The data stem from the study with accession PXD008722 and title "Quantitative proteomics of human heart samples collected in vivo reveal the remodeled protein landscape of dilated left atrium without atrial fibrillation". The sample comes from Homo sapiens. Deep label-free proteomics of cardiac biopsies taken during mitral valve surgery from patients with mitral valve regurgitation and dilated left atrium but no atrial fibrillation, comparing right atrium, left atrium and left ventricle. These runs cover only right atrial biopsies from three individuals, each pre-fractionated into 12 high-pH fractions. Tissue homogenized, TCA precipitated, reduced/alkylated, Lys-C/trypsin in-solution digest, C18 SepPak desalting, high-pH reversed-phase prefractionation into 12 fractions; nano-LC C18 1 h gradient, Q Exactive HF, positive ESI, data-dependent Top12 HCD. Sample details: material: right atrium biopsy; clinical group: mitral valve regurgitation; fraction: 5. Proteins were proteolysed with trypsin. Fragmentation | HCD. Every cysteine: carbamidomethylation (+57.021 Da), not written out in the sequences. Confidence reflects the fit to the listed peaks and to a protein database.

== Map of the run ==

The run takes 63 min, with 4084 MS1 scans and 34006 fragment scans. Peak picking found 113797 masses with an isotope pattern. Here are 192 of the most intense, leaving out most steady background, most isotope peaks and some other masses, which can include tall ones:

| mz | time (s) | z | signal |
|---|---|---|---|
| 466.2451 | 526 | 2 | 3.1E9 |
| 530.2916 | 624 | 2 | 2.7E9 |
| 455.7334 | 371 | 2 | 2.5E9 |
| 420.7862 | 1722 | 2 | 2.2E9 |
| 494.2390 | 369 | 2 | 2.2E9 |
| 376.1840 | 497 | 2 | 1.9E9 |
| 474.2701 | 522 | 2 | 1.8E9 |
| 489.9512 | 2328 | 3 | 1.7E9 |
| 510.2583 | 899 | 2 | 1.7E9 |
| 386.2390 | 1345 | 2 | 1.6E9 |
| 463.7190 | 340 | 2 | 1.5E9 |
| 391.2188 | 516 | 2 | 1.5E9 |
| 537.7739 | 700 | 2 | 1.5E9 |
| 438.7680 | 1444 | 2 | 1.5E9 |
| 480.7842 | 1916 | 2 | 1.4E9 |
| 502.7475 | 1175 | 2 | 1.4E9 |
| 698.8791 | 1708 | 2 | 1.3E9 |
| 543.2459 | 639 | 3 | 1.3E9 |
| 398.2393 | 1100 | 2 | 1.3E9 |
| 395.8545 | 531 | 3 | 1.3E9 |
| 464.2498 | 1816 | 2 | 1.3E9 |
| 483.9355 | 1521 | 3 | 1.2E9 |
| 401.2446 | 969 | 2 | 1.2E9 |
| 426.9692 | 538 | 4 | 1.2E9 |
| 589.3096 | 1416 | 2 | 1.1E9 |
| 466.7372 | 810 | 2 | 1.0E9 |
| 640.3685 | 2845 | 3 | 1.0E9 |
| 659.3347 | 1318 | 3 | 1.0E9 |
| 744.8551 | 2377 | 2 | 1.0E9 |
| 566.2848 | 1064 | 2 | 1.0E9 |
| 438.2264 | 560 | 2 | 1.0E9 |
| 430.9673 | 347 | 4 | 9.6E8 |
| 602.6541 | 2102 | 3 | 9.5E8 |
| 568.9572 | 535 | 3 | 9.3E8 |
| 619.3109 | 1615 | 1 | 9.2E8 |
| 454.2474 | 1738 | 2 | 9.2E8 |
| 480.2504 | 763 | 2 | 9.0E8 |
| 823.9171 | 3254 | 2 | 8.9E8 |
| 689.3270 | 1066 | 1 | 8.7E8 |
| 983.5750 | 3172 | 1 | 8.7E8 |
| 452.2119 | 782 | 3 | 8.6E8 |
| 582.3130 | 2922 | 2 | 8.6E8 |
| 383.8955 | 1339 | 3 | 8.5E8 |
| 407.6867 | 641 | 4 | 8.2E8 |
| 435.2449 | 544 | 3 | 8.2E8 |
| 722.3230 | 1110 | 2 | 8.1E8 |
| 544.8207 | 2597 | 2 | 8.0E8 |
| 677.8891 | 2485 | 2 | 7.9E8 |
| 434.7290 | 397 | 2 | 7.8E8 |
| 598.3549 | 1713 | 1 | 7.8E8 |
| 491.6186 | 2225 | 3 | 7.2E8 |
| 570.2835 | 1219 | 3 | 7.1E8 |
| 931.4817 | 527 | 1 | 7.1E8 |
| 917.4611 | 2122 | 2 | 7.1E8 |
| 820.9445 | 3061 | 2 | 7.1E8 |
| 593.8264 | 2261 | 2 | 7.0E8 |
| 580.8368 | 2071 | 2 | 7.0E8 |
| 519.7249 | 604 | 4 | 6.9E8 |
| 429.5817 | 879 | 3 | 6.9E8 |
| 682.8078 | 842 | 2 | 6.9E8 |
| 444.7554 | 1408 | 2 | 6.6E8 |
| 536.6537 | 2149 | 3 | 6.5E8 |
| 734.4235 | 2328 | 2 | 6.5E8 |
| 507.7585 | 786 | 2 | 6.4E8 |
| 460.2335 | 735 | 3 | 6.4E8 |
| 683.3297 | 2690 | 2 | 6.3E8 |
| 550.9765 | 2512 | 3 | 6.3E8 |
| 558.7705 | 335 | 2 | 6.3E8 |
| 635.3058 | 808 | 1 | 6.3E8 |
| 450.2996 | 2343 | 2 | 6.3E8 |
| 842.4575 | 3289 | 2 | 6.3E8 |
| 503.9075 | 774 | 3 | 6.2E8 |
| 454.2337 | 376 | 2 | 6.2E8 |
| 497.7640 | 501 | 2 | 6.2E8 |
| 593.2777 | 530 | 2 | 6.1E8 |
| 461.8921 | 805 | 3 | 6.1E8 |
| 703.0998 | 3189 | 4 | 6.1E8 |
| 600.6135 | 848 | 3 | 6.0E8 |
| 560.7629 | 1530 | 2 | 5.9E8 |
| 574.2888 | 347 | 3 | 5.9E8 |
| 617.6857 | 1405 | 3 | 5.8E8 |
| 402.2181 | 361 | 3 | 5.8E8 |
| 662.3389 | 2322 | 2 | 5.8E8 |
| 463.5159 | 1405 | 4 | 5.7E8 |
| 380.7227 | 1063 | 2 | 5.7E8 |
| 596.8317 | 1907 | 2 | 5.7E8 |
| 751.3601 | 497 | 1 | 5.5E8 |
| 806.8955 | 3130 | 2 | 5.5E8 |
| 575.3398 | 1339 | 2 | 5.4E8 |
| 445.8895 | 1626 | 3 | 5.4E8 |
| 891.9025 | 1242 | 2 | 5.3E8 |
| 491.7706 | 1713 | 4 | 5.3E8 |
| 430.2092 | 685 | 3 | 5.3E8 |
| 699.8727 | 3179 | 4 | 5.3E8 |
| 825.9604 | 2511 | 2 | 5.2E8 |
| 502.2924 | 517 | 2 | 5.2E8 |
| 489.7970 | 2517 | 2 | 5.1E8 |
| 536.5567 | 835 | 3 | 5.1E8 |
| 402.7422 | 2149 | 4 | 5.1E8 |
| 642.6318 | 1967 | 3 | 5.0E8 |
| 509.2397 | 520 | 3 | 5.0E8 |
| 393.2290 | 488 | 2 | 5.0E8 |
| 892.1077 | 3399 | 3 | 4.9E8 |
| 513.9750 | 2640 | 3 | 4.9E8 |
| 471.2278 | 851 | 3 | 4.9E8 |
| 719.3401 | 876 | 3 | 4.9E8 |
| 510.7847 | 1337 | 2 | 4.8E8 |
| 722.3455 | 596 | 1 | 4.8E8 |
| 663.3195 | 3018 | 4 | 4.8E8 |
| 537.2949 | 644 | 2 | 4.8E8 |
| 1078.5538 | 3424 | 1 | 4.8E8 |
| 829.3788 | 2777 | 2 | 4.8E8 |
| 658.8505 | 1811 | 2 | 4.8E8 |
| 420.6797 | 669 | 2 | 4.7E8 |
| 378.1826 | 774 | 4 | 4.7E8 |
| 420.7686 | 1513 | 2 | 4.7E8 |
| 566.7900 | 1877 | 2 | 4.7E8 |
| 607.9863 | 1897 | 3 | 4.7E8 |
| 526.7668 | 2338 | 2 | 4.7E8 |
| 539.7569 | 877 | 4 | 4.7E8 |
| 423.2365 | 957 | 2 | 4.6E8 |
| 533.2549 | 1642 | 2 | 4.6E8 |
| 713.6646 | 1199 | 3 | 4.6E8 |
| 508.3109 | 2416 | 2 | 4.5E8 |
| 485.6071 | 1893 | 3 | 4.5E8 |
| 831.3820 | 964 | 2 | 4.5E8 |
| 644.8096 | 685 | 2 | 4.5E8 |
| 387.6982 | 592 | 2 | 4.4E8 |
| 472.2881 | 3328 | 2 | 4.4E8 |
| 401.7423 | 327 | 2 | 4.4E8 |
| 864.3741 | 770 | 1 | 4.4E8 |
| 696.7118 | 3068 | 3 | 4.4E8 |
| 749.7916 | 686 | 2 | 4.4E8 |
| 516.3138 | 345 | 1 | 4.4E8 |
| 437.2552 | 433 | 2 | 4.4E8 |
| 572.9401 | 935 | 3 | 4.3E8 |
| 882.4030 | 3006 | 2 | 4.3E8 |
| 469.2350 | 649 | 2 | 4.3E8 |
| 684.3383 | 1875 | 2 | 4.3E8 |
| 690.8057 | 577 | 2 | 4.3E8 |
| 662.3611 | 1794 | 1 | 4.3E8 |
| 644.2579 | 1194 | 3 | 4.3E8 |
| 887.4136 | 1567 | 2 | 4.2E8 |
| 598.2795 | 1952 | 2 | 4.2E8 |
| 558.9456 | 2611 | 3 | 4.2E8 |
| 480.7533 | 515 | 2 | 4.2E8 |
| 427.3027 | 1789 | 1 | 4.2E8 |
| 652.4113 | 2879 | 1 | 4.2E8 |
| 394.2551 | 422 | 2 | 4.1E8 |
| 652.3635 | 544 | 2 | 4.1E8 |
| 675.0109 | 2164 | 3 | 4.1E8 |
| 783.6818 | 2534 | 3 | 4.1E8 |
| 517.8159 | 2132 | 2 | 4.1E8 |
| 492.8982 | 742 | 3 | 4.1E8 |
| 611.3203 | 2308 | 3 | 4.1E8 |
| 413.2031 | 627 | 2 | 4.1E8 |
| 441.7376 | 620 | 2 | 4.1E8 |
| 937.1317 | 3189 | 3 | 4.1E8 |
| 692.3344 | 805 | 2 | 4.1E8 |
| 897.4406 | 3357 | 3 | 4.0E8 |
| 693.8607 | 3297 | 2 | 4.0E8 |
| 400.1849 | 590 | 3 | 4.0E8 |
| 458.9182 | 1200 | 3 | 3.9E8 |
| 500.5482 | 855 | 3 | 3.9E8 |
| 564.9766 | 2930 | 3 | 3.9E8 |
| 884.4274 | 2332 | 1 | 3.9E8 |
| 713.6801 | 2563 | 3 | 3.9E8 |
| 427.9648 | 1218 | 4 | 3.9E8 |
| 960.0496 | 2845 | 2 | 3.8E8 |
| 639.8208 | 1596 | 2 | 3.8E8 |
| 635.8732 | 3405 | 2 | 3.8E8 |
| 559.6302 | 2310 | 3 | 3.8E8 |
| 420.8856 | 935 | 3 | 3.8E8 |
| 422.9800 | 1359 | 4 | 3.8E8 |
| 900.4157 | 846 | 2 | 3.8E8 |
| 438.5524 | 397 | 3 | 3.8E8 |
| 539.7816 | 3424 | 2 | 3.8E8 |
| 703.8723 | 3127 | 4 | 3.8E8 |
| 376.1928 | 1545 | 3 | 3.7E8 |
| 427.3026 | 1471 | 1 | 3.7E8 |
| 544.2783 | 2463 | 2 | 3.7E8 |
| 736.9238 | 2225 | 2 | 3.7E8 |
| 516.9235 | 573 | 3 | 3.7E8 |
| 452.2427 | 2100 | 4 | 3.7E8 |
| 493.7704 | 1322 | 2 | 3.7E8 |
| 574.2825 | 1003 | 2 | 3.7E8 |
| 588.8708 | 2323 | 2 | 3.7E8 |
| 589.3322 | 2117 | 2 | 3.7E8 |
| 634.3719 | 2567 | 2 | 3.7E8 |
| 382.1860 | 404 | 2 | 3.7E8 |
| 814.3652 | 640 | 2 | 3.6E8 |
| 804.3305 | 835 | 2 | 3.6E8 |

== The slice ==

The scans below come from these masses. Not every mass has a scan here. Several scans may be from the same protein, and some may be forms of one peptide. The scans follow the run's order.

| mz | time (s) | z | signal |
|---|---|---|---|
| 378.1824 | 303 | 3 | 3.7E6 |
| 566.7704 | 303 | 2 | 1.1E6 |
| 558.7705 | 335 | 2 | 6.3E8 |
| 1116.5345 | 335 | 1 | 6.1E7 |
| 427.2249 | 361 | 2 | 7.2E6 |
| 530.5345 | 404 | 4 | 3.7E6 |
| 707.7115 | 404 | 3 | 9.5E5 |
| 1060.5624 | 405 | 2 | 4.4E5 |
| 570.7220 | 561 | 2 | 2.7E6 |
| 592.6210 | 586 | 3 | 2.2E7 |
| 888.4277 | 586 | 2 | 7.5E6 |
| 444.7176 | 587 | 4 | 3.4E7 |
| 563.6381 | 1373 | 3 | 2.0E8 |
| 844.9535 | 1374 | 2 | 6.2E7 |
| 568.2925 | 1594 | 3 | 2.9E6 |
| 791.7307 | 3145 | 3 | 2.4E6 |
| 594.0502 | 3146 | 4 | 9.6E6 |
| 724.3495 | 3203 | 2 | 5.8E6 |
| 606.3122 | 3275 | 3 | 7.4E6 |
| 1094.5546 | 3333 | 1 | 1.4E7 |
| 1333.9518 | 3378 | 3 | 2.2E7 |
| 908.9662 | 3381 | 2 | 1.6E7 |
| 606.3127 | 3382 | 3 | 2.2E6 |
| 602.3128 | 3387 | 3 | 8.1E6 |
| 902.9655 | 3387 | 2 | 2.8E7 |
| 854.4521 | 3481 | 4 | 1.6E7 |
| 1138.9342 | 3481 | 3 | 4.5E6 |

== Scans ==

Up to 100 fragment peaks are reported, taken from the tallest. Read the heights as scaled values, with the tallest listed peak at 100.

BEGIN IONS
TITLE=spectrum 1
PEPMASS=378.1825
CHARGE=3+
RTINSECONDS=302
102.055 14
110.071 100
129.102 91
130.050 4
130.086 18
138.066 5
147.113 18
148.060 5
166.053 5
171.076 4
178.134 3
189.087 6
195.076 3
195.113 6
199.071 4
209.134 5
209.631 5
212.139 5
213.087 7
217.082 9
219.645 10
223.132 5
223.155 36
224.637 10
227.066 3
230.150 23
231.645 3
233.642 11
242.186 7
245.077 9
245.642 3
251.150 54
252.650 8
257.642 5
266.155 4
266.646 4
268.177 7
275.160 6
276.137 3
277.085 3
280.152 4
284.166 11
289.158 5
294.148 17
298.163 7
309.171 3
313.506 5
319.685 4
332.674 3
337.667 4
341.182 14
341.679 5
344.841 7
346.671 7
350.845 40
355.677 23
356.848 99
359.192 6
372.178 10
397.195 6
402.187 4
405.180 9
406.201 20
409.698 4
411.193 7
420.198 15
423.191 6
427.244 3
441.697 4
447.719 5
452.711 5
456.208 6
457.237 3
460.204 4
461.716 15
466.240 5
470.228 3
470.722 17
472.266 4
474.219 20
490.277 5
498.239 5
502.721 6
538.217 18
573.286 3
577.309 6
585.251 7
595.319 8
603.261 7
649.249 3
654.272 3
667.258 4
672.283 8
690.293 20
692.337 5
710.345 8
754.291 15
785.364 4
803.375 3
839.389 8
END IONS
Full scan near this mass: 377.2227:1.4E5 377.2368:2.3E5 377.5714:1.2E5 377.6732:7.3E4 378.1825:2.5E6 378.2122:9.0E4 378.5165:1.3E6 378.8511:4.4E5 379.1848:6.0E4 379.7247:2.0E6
Annotated peaks: {"y1": 147.113, "y2": 294.148, "y3": 423.191, "y4": 538.217, "y5": 667.258, "y6": 754.291, "y7^2": 441.697, "y8^2": 498.239, "b2": 251.150, "b4^2": 233.642, "b5": 595.319, "b5^2": 298.163, "b6": 710.345, "b6^2": 355.677, "b7": 839.389, "b7^2": 420.198, "y1-18": 129.102, "y1-17": 130.086, "y2-64": 230.150, "y2-18": 276.137, "y3-64": 359.192, "y3-18": 405.180, "y4-64": 474.219, "y5-64": 603.261, "y5-18": 649.249, "y6-64": 690.293, "y7-64^2": 409.698, "y8-64^2": 466.240, "b4-18^2": 224.637, "b5-18": 577.309, "b5-18^2": 289.158, "b6-18": 692.337, "b6-18^2": 346.671, "b7-18^2": 411.193, "a2": 223.155, "precursor-64^3": 356.848, "precursor-18^3": 372.178, "internal-KSED": 460.204, "immonium E": 102.055, "immonium H": 110.071}
Matches: {"HLKSEDEM(ox)K": 0.99}

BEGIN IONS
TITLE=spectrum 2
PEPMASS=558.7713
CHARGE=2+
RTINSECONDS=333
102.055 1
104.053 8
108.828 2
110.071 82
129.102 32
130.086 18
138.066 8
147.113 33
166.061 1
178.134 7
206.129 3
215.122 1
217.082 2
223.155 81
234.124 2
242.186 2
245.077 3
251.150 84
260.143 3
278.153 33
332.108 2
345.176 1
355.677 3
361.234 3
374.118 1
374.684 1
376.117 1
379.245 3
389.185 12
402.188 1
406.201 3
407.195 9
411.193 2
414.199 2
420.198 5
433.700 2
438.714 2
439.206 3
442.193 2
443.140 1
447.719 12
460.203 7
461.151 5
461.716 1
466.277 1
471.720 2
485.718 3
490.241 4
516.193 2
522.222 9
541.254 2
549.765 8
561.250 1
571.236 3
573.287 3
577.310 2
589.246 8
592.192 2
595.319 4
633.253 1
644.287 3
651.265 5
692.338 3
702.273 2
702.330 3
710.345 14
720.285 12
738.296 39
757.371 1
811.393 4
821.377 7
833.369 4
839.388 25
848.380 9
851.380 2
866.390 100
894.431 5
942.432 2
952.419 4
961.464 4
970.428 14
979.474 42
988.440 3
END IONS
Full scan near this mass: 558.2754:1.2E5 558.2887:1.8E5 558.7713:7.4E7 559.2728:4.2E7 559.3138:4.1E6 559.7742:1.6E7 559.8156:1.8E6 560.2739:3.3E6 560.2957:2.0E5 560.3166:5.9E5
Against scan 1, the neutral mass is about 16.00 Da lighter. Recurring here: scan 1's b2, b5, b6, b6^2, b7, b7^2 and y1. Moved by the same mass: scan 1's y2 to 278.153, y3 to 407.195, y4 to 522.222, y5 to 651.265, y6 to 738.296.
Annotated peaks: {"y1": 147.113, "y2": 278.153, "y3": 407.195, "y4": 522.222, "y5": 651.265, "y6": 738.296, "y7": 866.390, "y7^2": 433.700, "y8": 979.474, "y8^2": 490.241, "b2": 251.150, "b3": 379.245, "b4": 466.277, "b5": 595.319, "b6": 710.345, "b6^2": 355.677, "b7": 839.388, "b7^2": 420.198, "b8": 970.428, "b8^2": 485.718, "y1-18": 129.102, "y1-17": 130.086, "y2-18": 260.143, "y3-18": 389.185, "y5-18": 633.253, "y6-18": 720.285, "y7-18": 848.380, "y8-18": 961.464, "b3-18": 361.234, "b5-18": 577.310, "b6-18": 692.338, "b7-18": 821.377, "b7-18^2": 411.193, "b8-18": 952.419, "a2": 223.155, "a7": 811.393, "a8": 942.432, "precursor-18^2": 549.765, "internal-SE": 217.082, "internal-LK": 242.186, "internal-ED": 245.077, "internal-SED": 332.108, "internal-KSE": 345.176, "internal-EDE": 374.118, "internal-DEM": 376.117, "internal-KSED": 460.203, "internal-SEDE": 461.151, "immonium E": 102.055, "immonium M": 104.053, "immonium H": 110.071}
Matches: {"HLKSEDEMK": 0.99}

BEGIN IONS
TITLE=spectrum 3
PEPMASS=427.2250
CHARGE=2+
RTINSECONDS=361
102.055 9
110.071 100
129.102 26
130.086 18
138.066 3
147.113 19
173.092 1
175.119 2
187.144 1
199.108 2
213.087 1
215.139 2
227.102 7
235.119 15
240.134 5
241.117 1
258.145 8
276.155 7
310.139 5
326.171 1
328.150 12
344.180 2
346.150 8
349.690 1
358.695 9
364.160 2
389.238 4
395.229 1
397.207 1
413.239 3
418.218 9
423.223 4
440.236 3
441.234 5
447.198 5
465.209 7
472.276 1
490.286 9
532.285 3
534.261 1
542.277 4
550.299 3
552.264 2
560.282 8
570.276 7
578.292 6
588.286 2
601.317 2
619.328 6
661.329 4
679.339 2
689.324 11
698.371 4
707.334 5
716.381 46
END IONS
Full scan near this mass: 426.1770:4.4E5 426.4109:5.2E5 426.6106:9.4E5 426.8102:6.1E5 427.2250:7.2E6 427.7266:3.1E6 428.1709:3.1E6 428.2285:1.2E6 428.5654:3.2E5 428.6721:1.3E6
Annotated peaks: {"y1": 147.113, "y2": 276.155, "y3": 389.238, "y4": 490.286, "y5": 619.328, "y6": 716.381, "y6^2": 358.695, "b2": 235.119, "b3": 364.160, "b4": 465.209, "b5": 578.292, "b6": 707.334, "y1-18": 129.102, "y1-17": 130.086, "y2-18": 258.145, "y4-18": 472.276, "y5-18": 601.317, "y6-18": 698.371, "y6-18^2": 349.690, "b3-18": 346.150, "b4-18": 447.198, "b5-18": 560.282, "b6-18": 689.324, "a5": 550.299, "a6": 679.339, "precursor-18^2": 418.218, "internal-TL-28": 187.144, "internal-PE-28": 199.108, "internal-TL": 215.139, "internal-PE": 227.102, "internal-PET-18": 310.139, "internal-ETL-18": 326.171, "internal-PET": 328.150, "internal-ETL": 344.180, "internal-PETL": 441.234, "internal-PETLE": 570.276, "immonium E": 102.055, "immonium H": 110.071}
Matches: {"HPETLEK": 0.99}

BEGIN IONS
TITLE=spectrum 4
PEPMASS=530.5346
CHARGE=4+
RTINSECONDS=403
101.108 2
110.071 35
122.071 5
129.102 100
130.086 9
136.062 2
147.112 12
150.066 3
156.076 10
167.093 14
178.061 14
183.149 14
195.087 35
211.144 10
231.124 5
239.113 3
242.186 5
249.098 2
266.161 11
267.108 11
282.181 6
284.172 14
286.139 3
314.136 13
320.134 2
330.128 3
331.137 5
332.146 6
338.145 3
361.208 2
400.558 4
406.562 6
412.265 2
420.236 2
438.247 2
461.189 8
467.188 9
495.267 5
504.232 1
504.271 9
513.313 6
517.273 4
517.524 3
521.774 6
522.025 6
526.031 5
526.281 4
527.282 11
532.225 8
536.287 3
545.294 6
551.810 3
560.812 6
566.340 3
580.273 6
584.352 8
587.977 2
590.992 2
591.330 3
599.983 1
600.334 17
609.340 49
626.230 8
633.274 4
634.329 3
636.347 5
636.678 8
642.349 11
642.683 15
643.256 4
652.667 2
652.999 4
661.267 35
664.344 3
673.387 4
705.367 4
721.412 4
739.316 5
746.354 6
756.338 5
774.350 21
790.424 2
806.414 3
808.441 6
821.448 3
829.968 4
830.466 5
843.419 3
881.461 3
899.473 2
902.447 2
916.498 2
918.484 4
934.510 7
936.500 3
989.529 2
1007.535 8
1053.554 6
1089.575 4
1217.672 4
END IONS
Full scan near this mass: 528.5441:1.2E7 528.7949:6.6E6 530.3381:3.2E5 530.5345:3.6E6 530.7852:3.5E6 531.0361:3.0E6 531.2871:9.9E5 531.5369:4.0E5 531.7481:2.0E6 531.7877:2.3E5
Annotated peaks: {"y1": 147.112, "y2": 284.172, "y3": 412.265, "y4": 513.313, "y5": 584.352, "y6": 721.412, "y6^2": 361.208, "y7": 808.441, "y8": 936.500, "y9": 1007.535, "y9^2": 504.271, "y10^2": 560.812, "y11": 1217.672, "y11^2": 609.340, "y11^3": 406.562, "y12^2": 673.387, "y15^2": 829.968, "y17^3": 642.349, "b2": 195.087, "b3": 332.146, "b4": 461.189, "b5": 532.225, "b6": 661.267, "b6^2": 331.137, "b7": 774.350, "b8": 902.447, "b17^2": 918.484, "y1-18": 129.102, "y1-17": 130.086, "y2-18": 266.161, "y5-18": 566.340, "y7-18": 790.424, "y9-18": 989.529, "y9-18^2": 495.267, "y10-18^2": 551.810, "y11-18^2": 600.334, "y15-17^2": 821.448, "b3-18": 314.136, "b6-18": 643.256, "b7-18": 756.338, "a2": 167.093, "a5": 504.232, "a6": 633.274, "a7": 746.354, "precursor-18^4": 526.031, "precursor-17^4": 526.281, "internal-PL-28": 183.149, "internal-PL": 211.144, "internal-HE-28": 239.113, "internal-IK": 242.186, "internal-HE-18": 249.098, "internal-HE": 267.108, "internal-PLA": 282.181, "internal-HEA-18": 320.134, "internal-EAE": 330.128, "internal-HEA": 338.145, "internal-HATK": 438.247, "internal-HEAE": 467.188, "internal-PLAQSH": 634.329, "immonium K": 101.108, "immonium H": 110.071, "y17^3 M+1": 642.683, "y15^2 M+1": 830.466}
Matches: {"GHHEAEIKPLAQSHATKHK": 0.65, "GHHEAELKPLAQSHATKHK": 0.35}
These differ only by I and L, which have the same mass.

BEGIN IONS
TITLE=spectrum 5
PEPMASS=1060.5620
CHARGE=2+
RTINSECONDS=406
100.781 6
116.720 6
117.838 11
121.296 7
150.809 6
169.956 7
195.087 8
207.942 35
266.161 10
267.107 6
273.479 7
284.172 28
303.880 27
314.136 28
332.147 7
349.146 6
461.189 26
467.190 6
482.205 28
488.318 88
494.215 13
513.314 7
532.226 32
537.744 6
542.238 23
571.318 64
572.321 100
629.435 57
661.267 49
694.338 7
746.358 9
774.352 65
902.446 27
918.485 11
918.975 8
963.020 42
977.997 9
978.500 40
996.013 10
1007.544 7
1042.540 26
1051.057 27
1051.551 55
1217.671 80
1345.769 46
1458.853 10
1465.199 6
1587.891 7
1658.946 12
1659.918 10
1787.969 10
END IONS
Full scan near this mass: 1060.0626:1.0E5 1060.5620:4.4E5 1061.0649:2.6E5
Annotated peaks: {"y2": 284.172, "y4": 513.314, "y9": 1007.544, "y11": 1217.671, "y12": 1345.769, "y13": 1458.853, "y14": 1587.891, "y15": 1658.946, "y16": 1787.969, "y17^2": 963.020, "b2": 195.087, "b3": 332.147, "b4": 461.189, "b5": 532.226, "b6": 661.267, "b7": 774.352, "b8": 902.446, "b17^2": 918.485, "y2-18": 266.161, "b3-18": 314.136, "b18-18^2": 977.997, "b18-17^2": 978.500, "a7": 746.358, "precursor-18^2": 1051.057, "precursor-17^2": 1051.551, "internal-HE": 267.107, "internal-HEAE": 467.190}
Matches: {"GHHEAEIKPLAQSHATKHK at M+1": 0.55, "GHHEAELKPLAQSHATKHK at M+1": 0.45}
These differ only by I and L, which have the same mass.

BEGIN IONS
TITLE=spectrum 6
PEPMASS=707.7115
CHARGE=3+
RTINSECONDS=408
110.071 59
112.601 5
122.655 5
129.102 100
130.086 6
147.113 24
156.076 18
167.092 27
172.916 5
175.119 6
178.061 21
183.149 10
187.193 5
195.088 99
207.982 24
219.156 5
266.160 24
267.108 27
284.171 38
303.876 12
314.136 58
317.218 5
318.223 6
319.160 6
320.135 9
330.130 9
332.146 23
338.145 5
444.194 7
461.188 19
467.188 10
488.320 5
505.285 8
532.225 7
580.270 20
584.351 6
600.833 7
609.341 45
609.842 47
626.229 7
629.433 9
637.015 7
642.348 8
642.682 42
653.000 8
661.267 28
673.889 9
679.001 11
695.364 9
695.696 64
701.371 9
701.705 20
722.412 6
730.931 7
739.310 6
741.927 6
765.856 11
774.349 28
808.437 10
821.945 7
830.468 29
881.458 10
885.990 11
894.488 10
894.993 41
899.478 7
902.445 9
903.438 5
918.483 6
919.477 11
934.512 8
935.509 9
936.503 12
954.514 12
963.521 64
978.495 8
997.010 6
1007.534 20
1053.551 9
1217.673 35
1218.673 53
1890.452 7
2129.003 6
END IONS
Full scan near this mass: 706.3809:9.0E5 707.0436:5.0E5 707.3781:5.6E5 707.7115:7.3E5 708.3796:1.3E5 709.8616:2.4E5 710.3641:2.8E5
Annotated peaks: {"y1": 147.113, "y2": 284.171, "y5": 584.351, "y7": 808.437, "y8": 936.503, "y9": 1007.534, "y11": 1217.673, "y11^2": 609.341, "y16^2": 894.488, "y17^3": 642.348, "b2": 195.088, "b3": 332.146, "b4": 461.188, "b5": 532.225, "b6": 661.267, "b7": 774.349, "b8": 902.445, "b17^2": 918.483, "y1-18": 129.102, "y1-17": 130.086, "y2-18": 266.160, "y8-17": 919.477, "y17-17^2": 954.514, "b3-18": 314.136, "b18-17^2": 978.495, "a2": 167.092, "precursor-17^3": 701.371, "internal-HE": 267.108, "internal-HEA-18": 320.135, "internal-EAE": 330.130, "internal-HEA": 338.145, "internal-HEAE": 467.188, "immonium H": 110.071, "y11^2 M+1": 609.842, "y17^3 M+1": 642.682, "precursor-17^3 M+1": 701.705, "y16^2 M+1": 894.993, "y11 M+1": 1218.673}
Matches: {"GHHEAEIKPLAQSHATKHK at M+2": 0.55, "GHHEAELKPLAQSHATKHK at M+2": 0.45}
These differ only by I and L, which have the same mass.

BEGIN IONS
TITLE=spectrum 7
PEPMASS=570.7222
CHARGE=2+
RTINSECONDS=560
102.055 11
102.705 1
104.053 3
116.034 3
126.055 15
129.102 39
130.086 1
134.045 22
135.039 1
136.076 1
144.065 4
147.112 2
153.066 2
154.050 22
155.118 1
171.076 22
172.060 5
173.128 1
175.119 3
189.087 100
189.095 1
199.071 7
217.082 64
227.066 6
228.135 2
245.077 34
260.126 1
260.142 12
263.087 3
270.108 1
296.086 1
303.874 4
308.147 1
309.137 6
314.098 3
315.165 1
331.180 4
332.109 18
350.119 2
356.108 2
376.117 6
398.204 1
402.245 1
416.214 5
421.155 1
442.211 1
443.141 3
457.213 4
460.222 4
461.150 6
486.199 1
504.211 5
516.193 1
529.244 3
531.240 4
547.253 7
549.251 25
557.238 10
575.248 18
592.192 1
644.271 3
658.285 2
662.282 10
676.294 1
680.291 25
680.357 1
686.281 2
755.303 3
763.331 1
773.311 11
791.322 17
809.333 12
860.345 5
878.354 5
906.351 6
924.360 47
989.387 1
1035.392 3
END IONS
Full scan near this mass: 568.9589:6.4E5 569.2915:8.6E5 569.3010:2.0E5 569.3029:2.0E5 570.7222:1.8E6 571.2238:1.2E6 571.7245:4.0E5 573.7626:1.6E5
Annotated peaks: {"y1": 134.045, "y2": 263.087, "y3": 350.119, "y4": 421.155, "y5": 549.251, "y6": 680.291, "y7": 809.333, "y8": 924.360, "b2": 217.082, "b3": 332.109, "b4": 461.150, "b5": 592.192, "b7": 791.322, "b8": 878.354, "y1-18": 116.034, "y2-18": 245.077, "y5-18": 531.240, "y6-18": 662.282, "y8-18": 906.351, "y9-18": 1035.392, "b2-18": 199.071, "b3-18": 314.098, "b4-18": 443.141, "b7-18": 773.311, "b8-18": 860.345, "b9-18": 989.387, "a2": 189.087, "a7": 763.331, "internal-MK": 260.142, "internal-MKA": 331.180, "internal-DEM": 376.117, "internal-KASE": 416.214, "internal-EMKA": 460.222, "internal-DEMK": 504.211, "immonium E": 102.055, "immonium M": 104.053}
Matches: {"SEDEMKASED": 0.99}

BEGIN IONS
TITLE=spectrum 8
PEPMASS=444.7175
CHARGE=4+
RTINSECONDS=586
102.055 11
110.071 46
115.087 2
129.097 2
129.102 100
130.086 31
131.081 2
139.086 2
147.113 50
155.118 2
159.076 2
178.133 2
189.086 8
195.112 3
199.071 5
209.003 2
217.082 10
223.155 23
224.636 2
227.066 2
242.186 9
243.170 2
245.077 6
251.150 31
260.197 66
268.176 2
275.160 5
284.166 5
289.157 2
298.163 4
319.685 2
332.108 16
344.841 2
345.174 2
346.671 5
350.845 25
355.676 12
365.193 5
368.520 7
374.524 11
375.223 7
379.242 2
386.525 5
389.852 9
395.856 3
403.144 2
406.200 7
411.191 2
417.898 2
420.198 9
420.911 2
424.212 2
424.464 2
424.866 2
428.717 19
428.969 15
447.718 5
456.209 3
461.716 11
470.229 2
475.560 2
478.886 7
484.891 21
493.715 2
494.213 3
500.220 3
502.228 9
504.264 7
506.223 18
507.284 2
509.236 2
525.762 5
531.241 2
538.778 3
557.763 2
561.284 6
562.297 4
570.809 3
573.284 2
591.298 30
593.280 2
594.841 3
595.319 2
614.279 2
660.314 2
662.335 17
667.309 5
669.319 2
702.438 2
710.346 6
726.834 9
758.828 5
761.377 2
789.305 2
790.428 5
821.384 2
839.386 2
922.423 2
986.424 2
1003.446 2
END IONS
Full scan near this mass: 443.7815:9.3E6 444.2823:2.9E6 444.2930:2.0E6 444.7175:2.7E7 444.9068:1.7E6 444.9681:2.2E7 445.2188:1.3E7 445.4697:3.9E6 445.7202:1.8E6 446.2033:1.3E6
Relative to scan 1, this peptide measures about 643.32 Da heavier. The peaks in common include that scan's b2, b5, b5^2, b6, b6^2, b7, b7^2 and y1.
Annotated peaks: {"y1": 147.113, "y2": 260.197, "y3": 375.223, "y4": 504.264, "y5": 591.298, "y6": 662.335, "y7": 790.428, "y13^3": 509.236, "b2": 251.150, "b3": 379.242, "b5": 595.319, "b5^2": 298.163, "b6": 710.346, "b6^2": 355.676, "b7": 839.386, "b7^2": 420.198, "b8": 986.424, "b8^2": 493.715, "b9^2": 557.763, "b10^2": 593.280, "b10^3": 395.856, "b11^3": 424.866, "b13^2": 758.828, "b13^3": 506.223, "y1-18": 129.102, "y1-17": 130.086, "y2-18": 242.186, "y2-17": 243.170, "y5-18": 573.284, "b4-18^2": 224.636, "b5-18^2": 289.157, "b6-18^2": 346.671, "b7-18": 821.384, "b7-18^2": 411.191, "b8-64": 922.423, "a2": 223.155, "precursor-64^4": 428.717, "internal-AS-28": 131.081, "internal-AS": 159.076, "internal-SE-28": 189.086, "internal-SE-18": 199.071, "internal-SE": 217.082, "internal-ED-18": 227.066, "internal-ED": 245.077, "internal-SED": 332.108, "internal-KSE": 345.174, "internal-ASED": 403.144, "immonium E": 102.055, "immonium H": 110.071, "precursor-64^4 M+1": 428.969}
Matches: {"HLKSEDEM(ox)KASEDLK": 0.99}

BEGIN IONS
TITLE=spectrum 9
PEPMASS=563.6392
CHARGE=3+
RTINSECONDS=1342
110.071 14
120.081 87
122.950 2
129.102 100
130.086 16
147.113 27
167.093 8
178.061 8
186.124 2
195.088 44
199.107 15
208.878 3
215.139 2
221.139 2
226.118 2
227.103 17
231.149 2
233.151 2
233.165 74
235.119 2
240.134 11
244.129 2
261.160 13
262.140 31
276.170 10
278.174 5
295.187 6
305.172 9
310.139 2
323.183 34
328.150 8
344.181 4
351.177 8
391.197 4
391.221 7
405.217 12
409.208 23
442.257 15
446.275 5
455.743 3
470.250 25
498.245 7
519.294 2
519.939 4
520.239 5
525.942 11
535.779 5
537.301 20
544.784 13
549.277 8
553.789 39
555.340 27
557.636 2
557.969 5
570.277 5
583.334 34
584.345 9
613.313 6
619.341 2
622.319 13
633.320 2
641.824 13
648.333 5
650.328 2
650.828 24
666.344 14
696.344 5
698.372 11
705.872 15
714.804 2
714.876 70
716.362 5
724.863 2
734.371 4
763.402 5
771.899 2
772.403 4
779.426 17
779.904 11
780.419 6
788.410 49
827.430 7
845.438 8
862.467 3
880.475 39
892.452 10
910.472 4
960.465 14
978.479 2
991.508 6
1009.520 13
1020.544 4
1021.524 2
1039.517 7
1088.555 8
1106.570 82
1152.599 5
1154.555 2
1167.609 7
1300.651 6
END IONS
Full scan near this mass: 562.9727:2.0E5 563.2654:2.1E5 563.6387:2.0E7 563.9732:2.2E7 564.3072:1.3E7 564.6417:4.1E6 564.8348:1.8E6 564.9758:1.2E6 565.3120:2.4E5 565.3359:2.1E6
Annotated peaks: {"y1": 147.113, "y2": 262.140, "y3": 409.208, "y4": 537.301, "y5": 666.344, "y6": 779.426, "y7": 880.475, "y8": 1009.520, "y9": 1106.570, "y9^2": 553.789, "y10^2": 622.319, "y11": 1300.651, "y11^2": 650.828, "y12^2": 714.876, "y13^2": 788.410, "y13^3": 525.942, "b2": 261.160, "b4": 446.275, "b5": 583.334, "b7^2": 405.217, "b8": 910.472, "b8^2": 455.743, "b10": 1152.599, "b13^2": 771.899, "y1-18": 129.102, "y1-17": 130.086, "y2-18": 244.129, "y3-18": 391.197, "y4-18": 519.294, "y5-18": 648.333, "y7-18": 862.467, "y8-18": 991.508, "y9-18": 1088.555, "y9-18^2": 544.784, "y10-18^2": 613.313, "y11-18^2": 641.824, "y13-17^2": 779.904, "b3-18^2": 186.124, "b12-17^2": 705.872, "a2": 233.165, "a5": 555.340, "precursor-18^3": 557.636, "internal-GH-28": 167.093, "internal-GH": 195.088, "internal-PE-28": 199.107, "internal-TL": 215.139, "internal-PE": 227.103, "internal-HP": 235.119, "internal-FK": 276.170, "internal-PET-18": 310.139, "internal-KGH": 323.183, "internal-PET": 328.150, "internal-ETL": 344.181, "internal-FKGH": 470.250, "internal-EKFD": 520.239, "internal-PETLE": 570.277, "internal-PETLEK": 698.372, "immonium H": 110.071, "immonium F": 120.081, "b13^2 M+1": 772.403}
Matches: {"LFKGHPETLEKFDK": 0.99}

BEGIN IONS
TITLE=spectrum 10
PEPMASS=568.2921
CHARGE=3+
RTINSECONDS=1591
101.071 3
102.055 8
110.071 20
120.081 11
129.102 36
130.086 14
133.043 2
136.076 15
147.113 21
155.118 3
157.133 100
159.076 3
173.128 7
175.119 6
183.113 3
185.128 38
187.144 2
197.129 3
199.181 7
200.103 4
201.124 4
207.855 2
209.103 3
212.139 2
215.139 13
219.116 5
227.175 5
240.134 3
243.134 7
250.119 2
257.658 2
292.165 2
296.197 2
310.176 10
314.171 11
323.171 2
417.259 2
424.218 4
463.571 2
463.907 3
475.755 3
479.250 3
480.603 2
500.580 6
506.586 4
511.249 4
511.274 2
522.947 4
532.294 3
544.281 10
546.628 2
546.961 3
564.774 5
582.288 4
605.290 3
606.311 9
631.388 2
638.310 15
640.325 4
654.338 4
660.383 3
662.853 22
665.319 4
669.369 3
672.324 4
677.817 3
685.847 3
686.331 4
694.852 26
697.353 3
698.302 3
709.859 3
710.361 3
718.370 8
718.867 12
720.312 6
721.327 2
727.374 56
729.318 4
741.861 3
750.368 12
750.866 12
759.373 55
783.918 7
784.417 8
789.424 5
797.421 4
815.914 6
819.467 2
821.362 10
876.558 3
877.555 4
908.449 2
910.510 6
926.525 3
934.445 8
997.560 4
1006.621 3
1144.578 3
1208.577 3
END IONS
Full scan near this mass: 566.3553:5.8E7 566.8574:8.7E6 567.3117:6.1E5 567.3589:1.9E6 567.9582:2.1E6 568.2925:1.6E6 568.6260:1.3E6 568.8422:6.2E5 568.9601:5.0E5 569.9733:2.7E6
Annotated peaks: {"y1": 147.113, "y2": 310.176, "y3": 424.218, "y4": 511.249, "y5": 582.288, "y6": 729.318, "y9^2": 564.774, "y10^2": 638.310, "y11^2": 694.852, "y11^3": 463.571, "y12^2": 759.373, "y12^3": 506.586, "y13^2": 815.914, "y13^3": 544.281, "b2": 185.128, "b3": 314.171, "y1-18": 129.102, "y1-17": 130.086, "y2-18": 292.165, "y8-64": 908.449, "y10-64^2": 606.311, "y11-64^2": 662.853, "y11-18^2": 685.847, "y12-64^2": 727.374, "y12-18^2": 750.368, "y12-17^2": 750.866, "y13-64^2": 783.918, "a2": 157.133, "precursor-64^3": 546.628, "internal-AS": 159.076, "internal-LE-28": 215.139, "internal-LE": 243.134, "internal-LFR": 417.259, "immonium E": 102.055, "immonium F": 120.081, "immonium Y": 136.076, "y11^3 M+1": 463.907, "precursor-64^3 M+1": 546.961, "y13-64^2 M+1": 784.417}
Matches: {"ALELFRKDM(ox)ASNYK at M+1": 0.99}

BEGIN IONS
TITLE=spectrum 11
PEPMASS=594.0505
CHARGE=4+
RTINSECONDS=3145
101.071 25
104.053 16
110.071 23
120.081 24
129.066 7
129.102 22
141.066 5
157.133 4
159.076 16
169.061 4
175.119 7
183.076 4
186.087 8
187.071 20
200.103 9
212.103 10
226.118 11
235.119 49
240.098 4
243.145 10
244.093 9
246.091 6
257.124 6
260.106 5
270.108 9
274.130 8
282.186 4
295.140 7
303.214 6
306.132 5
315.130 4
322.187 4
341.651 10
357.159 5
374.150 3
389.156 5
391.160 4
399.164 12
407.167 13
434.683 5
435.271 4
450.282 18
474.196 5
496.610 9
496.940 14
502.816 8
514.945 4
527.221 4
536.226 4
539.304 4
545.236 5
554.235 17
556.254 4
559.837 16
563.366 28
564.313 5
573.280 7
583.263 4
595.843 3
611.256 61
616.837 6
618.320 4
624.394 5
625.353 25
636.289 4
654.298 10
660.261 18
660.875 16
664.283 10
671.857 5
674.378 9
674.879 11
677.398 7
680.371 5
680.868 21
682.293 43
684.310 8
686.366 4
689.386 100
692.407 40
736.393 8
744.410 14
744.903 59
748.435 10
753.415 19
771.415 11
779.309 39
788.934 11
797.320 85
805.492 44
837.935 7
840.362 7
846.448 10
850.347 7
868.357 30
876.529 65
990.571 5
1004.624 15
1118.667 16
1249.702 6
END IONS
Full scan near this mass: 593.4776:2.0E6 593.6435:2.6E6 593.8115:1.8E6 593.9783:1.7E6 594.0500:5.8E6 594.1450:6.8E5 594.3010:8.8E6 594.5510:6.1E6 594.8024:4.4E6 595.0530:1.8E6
Annotated peaks: {"y2": 303.214, "y3": 450.282, "y4": 563.366, "y4^2": 282.186, "y5": 692.407, "y6": 805.492, "y7": 876.529, "y8": 1004.624, "y8^2": 502.816, "y9": 1118.667, "y9^2": 559.837, "y10": 1249.702, "y10^2": 625.353, "y11^2": 660.875, "y12^2": 689.386, "y13^2": 753.415, "y14^2": 788.934, "y15^2": 846.448, "b2": 235.119, "b4": 407.167, "b5": 554.235, "b6": 611.256, "b6^2": 306.132, "b7": 682.293, "b7^2": 341.651, "b8": 797.320, "b8^2": 399.164, "b9": 868.357, "b9^2": 434.683, "b11^2": 527.221, "y1-18": 129.102, "y12-17^2": 680.868, "y13-18^2": 744.410, "y13-17^2": 744.903, "y15-17^2": 837.935, "b3-18": 274.130, "b4-18": 389.156, "b5-18": 536.226, "b7-18": 664.283, "b8-18": 779.309, "b9-18": 850.347, "a6": 583.263, "a7": 654.298, "a9": 840.362, "internal-GA": 129.066, "internal-AD-28": 159.076, "internal-QG": 186.087, "internal-AD": 187.071, "internal-AQ": 200.103, "internal-NK": 243.145, "internal-GAD": 244.093, "internal-MN": 246.091, "internal-AQG": 257.124, "internal-GAM": 260.106, "internal-PGD": 270.108, "internal-DAQ": 315.130, "internal-GAMN": 374.150, "internal-DFGA": 391.160, "internal-PGDFG": 474.196, "internal-PGDFGA": 545.236, "immonium Q": 101.071, "immonium M": 104.053, "immonium H": 110.071, "immonium F": 120.081}
Matches: {"HPGDFGADAQGAMNKALELFRK": 0.99}

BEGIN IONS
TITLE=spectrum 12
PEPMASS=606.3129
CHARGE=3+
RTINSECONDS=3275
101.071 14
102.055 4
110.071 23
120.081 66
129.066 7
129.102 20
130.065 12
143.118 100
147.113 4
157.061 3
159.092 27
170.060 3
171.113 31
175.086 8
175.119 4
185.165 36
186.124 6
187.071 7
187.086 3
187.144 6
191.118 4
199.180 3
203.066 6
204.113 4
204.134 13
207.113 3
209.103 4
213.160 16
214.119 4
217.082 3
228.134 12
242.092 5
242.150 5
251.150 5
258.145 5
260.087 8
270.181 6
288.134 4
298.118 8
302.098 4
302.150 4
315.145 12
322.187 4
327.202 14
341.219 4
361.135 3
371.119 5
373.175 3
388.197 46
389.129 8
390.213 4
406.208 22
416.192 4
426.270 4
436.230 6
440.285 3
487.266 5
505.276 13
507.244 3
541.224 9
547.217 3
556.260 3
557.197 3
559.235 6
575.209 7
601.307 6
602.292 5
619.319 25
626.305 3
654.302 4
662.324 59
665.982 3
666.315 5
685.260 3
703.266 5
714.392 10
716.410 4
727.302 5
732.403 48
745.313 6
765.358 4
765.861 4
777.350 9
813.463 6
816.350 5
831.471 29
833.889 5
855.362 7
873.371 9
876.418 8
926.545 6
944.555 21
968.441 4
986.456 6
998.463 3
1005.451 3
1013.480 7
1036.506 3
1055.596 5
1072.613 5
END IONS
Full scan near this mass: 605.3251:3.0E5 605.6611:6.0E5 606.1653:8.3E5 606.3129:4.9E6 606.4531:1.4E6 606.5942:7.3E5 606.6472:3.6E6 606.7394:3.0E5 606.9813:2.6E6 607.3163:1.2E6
Annotated peaks: {"y1": 147.113, "y2": 204.134, "y3": 406.208, "y4": 505.276, "y5": 619.319, "y6": 732.403, "y7": 831.471, "y8": 944.555, "y9": 1072.613, "b2": 171.113, "b3": 258.145, "b4": 373.175, "b6": 559.235, "b7": 745.313, "b8": 873.371, "b9": 986.456, "y1-18": 129.102, "y2-18": 186.124, "y3-18": 388.197, "y4-18": 487.266, "y5-17": 602.292, "y9-17": 1055.596, "b6-18": 541.224, "b7-18": 727.302, "b8-18": 855.362, "b9-18": 968.441, "a2": 143.118, "internal-SDG": 260.087, "internal-DGE": 302.098, "internal-VLN": 327.202, "internal-QLV": 341.219, "internal-SDGE": 389.129, "internal-NVW(ox)": 416.192, "internal-VLNV": 426.270, "internal-LVLN": 440.285, "immonium Q": 101.071, "immonium E": 102.055, "immonium W": 159.092}
Matches: {"GLSDGEWQLVLNVW(ox)GK": 0.75}

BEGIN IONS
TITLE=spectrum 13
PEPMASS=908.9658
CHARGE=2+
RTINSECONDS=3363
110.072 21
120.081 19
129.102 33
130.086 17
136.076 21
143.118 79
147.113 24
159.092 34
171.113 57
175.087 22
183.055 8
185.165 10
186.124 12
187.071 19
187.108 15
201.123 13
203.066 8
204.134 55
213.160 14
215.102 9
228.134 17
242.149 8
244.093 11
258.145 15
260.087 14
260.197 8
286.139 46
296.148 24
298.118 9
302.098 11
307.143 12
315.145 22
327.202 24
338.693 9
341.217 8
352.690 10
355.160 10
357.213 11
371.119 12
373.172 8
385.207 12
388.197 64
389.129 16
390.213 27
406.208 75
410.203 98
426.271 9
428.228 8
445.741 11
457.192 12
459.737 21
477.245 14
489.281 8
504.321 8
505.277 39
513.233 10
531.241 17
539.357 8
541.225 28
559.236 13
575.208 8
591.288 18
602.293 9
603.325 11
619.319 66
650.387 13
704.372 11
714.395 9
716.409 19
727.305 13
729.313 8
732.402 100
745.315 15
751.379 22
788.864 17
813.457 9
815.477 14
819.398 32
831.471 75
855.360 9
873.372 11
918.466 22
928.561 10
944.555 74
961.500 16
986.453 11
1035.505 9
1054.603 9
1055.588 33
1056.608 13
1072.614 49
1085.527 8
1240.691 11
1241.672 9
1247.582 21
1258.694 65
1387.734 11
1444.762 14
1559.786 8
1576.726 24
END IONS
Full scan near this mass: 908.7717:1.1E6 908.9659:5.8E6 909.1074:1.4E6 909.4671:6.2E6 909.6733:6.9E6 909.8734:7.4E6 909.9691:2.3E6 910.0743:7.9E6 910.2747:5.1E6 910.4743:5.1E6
Annotated peaks: {"y1": 147.113, "y2": 204.134, "y3": 406.208, "y4": 505.277, "y5": 619.319, "y6": 732.402, "y7": 831.471, "y8": 944.555, "y9": 1072.614, "y10": 1258.694, "y11": 1387.734, "y12": 1444.762, "y13": 1559.786, "b2": 171.113, "b3": 258.145, "b4": 373.172, "b6": 559.236, "b7": 745.315, "b8": 873.372, "b9": 986.453, "b10": 1085.527, "y1-18": 129.102, "y1-17": 130.086, "y2-18": 186.124, "y2-17": 187.108, "y3-18": 388.197, "y5-17": 602.293, "y9-17": 1055.588, "y10-17": 1241.672, "b4-18": 355.160, "b6-18": 541.225, "b7-18": 727.305, "b8-18": 855.360, "a2": 143.118, "a6": 531.241, "internal-LV-28": 185.165, "internal-GE": 187.071, "internal-LS": 201.123, "internal-SD": 203.066, "internal-LV": 213.160, "internal-LN": 228.134, "internal-QL": 242.149, "internal-SDG": 260.087, "internal-DGE": 302.098, "internal-WQ": 315.145, "internal-VLN": 327.202, "internal-QLV": 341.217, "internal-SDGE": 389.129, "internal-VLNV": 426.271, "internal-WQL": 428.228, "immonium W": 159.092}
Matches: {"GLSDGEWQLVLNVW(ox)GK": 0.75}

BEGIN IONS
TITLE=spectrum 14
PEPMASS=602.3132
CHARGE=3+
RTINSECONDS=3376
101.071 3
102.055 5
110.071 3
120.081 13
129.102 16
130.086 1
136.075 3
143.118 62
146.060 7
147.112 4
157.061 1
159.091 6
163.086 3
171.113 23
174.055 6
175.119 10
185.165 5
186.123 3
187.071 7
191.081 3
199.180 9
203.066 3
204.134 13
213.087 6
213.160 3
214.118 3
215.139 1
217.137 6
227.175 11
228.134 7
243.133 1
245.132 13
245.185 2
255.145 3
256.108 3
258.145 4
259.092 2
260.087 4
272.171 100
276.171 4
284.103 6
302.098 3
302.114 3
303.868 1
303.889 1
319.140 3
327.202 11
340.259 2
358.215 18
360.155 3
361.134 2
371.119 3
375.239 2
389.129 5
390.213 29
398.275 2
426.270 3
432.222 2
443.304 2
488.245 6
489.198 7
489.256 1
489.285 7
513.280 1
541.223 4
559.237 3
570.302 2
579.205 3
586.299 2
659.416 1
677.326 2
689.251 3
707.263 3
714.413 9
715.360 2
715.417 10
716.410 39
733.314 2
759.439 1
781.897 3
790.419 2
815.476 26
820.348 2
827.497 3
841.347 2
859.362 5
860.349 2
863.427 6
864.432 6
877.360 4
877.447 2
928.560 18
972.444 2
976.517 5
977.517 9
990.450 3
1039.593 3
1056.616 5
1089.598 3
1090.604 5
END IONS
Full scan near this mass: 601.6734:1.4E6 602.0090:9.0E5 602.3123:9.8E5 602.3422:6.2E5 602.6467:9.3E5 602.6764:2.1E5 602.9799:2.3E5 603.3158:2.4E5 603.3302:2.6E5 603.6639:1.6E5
Annotated peaks: {"y1": 147.112, "y2": 204.134, "y3": 390.213, "y4": 489.285, "y6": 716.410, "y7": 815.476, "y8": 928.560, "y9": 1056.616, "b2": 171.113, "b3": 258.145, "b6": 559.237, "b8": 877.360, "b9": 990.450, "y1-18": 129.102, "y1-17": 130.086, "y2-18": 186.123, "y5-17": 586.299, "y9-17": 1039.593, "b6-18": 541.223, "b8-18": 859.362, "b8-17": 860.349, "b9-18": 972.444, "a2": 143.118, "internal-SDG": 260.087, "internal-DGE": 302.098, "internal-VLN": 327.202, "internal-SDGE": 389.129, "internal-VLNV": 426.270, "internal-W(kyn)QL": 432.222, "internal-LNVW": 513.280, "immonium Q": 101.071, "immonium E": 102.055, "immonium W": 159.091}
Matches: {"GLSDGEW(kyn)QLVLNVWGK": 0.90}

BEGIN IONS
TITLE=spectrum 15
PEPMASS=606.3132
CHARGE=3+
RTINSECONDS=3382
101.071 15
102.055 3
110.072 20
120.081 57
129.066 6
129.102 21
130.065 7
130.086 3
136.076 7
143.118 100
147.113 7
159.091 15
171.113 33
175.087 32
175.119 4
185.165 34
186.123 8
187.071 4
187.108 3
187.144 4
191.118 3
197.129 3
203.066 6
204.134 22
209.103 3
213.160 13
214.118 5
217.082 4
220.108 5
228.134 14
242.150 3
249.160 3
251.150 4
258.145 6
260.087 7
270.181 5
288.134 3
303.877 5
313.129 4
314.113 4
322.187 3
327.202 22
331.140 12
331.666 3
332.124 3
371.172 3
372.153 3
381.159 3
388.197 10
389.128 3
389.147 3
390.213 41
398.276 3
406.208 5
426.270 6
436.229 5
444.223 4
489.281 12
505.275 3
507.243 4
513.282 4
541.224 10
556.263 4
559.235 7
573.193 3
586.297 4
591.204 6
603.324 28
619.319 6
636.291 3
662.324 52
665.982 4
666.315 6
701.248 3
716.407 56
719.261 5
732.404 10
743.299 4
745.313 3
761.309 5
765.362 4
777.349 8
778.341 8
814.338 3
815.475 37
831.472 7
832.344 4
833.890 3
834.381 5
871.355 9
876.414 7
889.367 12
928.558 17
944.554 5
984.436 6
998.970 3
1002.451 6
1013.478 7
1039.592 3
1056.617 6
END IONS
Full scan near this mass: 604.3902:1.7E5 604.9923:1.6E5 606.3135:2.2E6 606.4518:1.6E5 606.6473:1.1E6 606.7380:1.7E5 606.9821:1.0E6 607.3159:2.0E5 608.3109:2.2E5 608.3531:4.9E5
Compared with scan 14, this peptide measures about 12.00 Da heavier. The peaks in common include that scan's y1, y2, y3, y4, y6, y7, y8 and y9. Moved by the same mass: scan 14's b8 to 889.367, b9 to 1002.451.
Annotated peaks: {"y1": 147.113, "y2": 204.134, "y3": 390.213, "y4": 489.281, "y5": 603.324, "y6": 716.407, "y7": 815.475, "y8": 928.558, "y9": 1056.617, "b2": 171.113, "b3": 258.145, "b6": 559.235, "b7": 761.309, "b8": 889.367, "b9": 1002.451, "y1-18": 129.102, "y1-17": 130.086, "y2-18": 186.123, "y2-17": 187.108, "y5-17": 586.297, "y9-17": 1039.592, "b6-18": 541.224, "b7-18": 743.299, "b8-18": 871.355, "b9-18": 984.436, "a2": 143.118, "internal-LV-28": 185.165, "internal-GE": 187.071, "internal-SD": 203.066, "internal-LV": 213.160, "internal-NV": 214.118, "internal-LN": 228.134, "internal-QL": 242.150, "internal-SDG": 260.087, "internal-EW(ox)-18": 314.113, "internal-VLN": 327.202, "internal-W(ox)Q": 331.140, "internal-EW(ox)": 332.124, "internal-SDGE": 389.128, "internal-GEW(ox)": 389.147, "internal-VLNV": 426.270, "internal-W(ox)QL": 444.223, "internal-LNVW": 513.282, "immonium Q": 101.071, "immonium E": 102.055, "immonium W": 159.091}
Matches: {"GLSDGEW(ox)QLVLNVWGK": 0.90}

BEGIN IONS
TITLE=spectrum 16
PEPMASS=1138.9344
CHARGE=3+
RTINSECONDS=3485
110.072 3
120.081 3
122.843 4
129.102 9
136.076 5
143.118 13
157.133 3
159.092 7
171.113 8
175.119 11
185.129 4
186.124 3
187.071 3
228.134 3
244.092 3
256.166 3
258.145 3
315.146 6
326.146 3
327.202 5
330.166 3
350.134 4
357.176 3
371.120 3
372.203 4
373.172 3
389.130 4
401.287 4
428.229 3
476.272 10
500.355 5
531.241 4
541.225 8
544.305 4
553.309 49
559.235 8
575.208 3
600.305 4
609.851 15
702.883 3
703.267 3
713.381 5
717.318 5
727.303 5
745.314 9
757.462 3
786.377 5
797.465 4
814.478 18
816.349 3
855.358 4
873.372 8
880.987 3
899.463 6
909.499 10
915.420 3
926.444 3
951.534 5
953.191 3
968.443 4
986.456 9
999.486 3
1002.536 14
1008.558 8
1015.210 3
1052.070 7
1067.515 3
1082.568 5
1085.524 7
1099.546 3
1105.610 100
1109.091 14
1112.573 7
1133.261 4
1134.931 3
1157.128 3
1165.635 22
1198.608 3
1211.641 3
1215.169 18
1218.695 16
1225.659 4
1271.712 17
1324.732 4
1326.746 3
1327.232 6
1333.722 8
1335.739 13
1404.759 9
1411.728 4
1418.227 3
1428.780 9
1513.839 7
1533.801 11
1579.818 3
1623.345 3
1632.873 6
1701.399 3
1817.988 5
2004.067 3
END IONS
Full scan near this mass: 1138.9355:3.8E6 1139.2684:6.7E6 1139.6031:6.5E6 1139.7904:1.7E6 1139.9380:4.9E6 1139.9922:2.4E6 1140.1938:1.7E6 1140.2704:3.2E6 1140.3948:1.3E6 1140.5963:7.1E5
Against scan 15, the neutral mass is about 1597.86 Da heavier. Shared peaks include scan 15's b2, b3 and b6.
Annotated peaks: {"y1": 175.119, "y3": 401.287, "y4": 500.355, "y6": 757.462, "y7": 814.478, "y8": 951.534, "y8^2": 476.272, "y9": 1008.558, "y10": 1105.610, "y10^2": 553.309, "y11": 1218.695, "y11^2": 609.851, "y12": 1333.722, "y13": 1404.759, "y13^2": 702.883, "y14": 1533.801, "y15": 1632.873, "y16^2": 880.987, "y17": 1817.988, "y17^2": 909.499, "y18": 2004.067, "y18^2": 1002.536, "y19^2": 1052.070, "y20^2": 1109.091, "y21^2": 1165.635, "y22^2": 1215.169, "y23^2": 1271.712, "y24^2": 1335.739, "y25^2": 1428.780, "b2": 171.113, "b3": 258.145, "b4": 373.172, "b6": 559.235, "b7": 745.314, "b8": 873.372, "b9": 986.456, "b10": 1085.524, "b11": 1198.608, "b13": 1411.728, "y10-18^2": 544.305, "y21-17^2": 1157.128, "y24-18^2": 1326.746, "y24-17^2": 1327.232, "b6-18": 541.225, "b7-18": 727.303, "b8-18": 855.358, "b9-18": 968.443, "b10-18": 1067.515, "a2": 143.118, "a6": 531.241, "a7": 717.318, "precursor-17^3": 1133.261, "internal-GK": 186.124, "internal-GE": 187.071, "internal-LN": 228.134, "internal-WQ": 315.146, "internal-VLN": 327.202, "internal-QEV": 357.176, "internal-WGK": 372.203, "internal-SDGE": 389.130, "internal-WQL": 428.229, "immonium H": 110.072, "immonium W": 159.092}
Matches: {"GLSDGEWQLVLNVWGKVEADIPGHGQEVLIR": 0.99}

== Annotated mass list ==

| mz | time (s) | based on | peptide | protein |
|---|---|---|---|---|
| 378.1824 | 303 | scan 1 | HLKSEDEM(ox)K | MB |
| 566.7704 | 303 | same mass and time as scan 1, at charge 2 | HLKSEDEM(ox)K | MB |
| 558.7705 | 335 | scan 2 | HLKSEDEMK | MB |
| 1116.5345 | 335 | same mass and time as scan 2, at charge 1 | HLKSEDEMK | MB |
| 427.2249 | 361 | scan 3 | HPETLEK | MB |
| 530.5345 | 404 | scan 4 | GHHEAEIKPLAQSHATKHK (I or L uncertain) | MB |
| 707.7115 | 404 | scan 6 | GHHEAEIKPLAQSHATKHK at M+2 (I or L uncertain) | MB |
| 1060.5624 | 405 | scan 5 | GHHEAEIKPLAQSHATKHK at M+1 (I or L uncertain) | MB |
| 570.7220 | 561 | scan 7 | SEDEMKASED | MB |
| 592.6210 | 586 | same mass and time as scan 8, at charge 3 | HLKSEDEM(ox)KASEDLK | MB |
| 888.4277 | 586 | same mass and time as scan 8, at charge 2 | HLKSEDEM(ox)KASEDLK | MB |
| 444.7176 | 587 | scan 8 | HLKSEDEM(ox)KASEDLK | MB |
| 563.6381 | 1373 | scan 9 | LFKGHPETLEKFDK | MB |
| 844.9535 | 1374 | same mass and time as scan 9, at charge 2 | LFKGHPETLEKFDK | MB |
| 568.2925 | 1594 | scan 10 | ALELFRKDM(ox)ASNYK at M+1 | MB |
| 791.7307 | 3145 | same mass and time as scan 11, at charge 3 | HPGDFGADAQGAMNKALELFRK | MB |
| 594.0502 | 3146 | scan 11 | HPGDFGADAQGAMNKALELFRK | MB |
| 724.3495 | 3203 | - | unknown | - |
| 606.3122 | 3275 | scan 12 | GLSDGEWQLVLNVW(ox)GK (uncertain) | MB, if the peptide is right |
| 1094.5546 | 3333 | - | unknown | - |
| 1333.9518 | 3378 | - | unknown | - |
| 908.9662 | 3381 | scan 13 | GLSDGEWQLVLNVW(ox)GK (uncertain) | MB, if the peptide is right |
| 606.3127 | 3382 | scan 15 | GLSDGEW(ox)QLVLNVWGK | MB |
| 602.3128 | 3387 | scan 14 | GLSDGEW(kyn)QLVLNVWGK | MB |
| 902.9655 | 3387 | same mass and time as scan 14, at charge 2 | GLSDGEW(kyn)QLVLNVWGK | MB |
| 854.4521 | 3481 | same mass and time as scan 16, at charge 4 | GLSDGEWQLVLNVWGKVEADIPGHGQEVLIR | MB |
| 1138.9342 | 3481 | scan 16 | GLSDGEWQLVLNVWGKVEADIPGHGQEVLIR | MB |

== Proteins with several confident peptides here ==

- Scans 1, 2, 3, 4, 5, 6, 7, 8, 9, 10, 11, 14, 15 and 16: 10 peptides of Myoglobin (MB, P02144). These scans cover residues 2-46, 49-63, 81-99 and 120-148 of its 154 residues. Scans 12 and 13 may belong here too.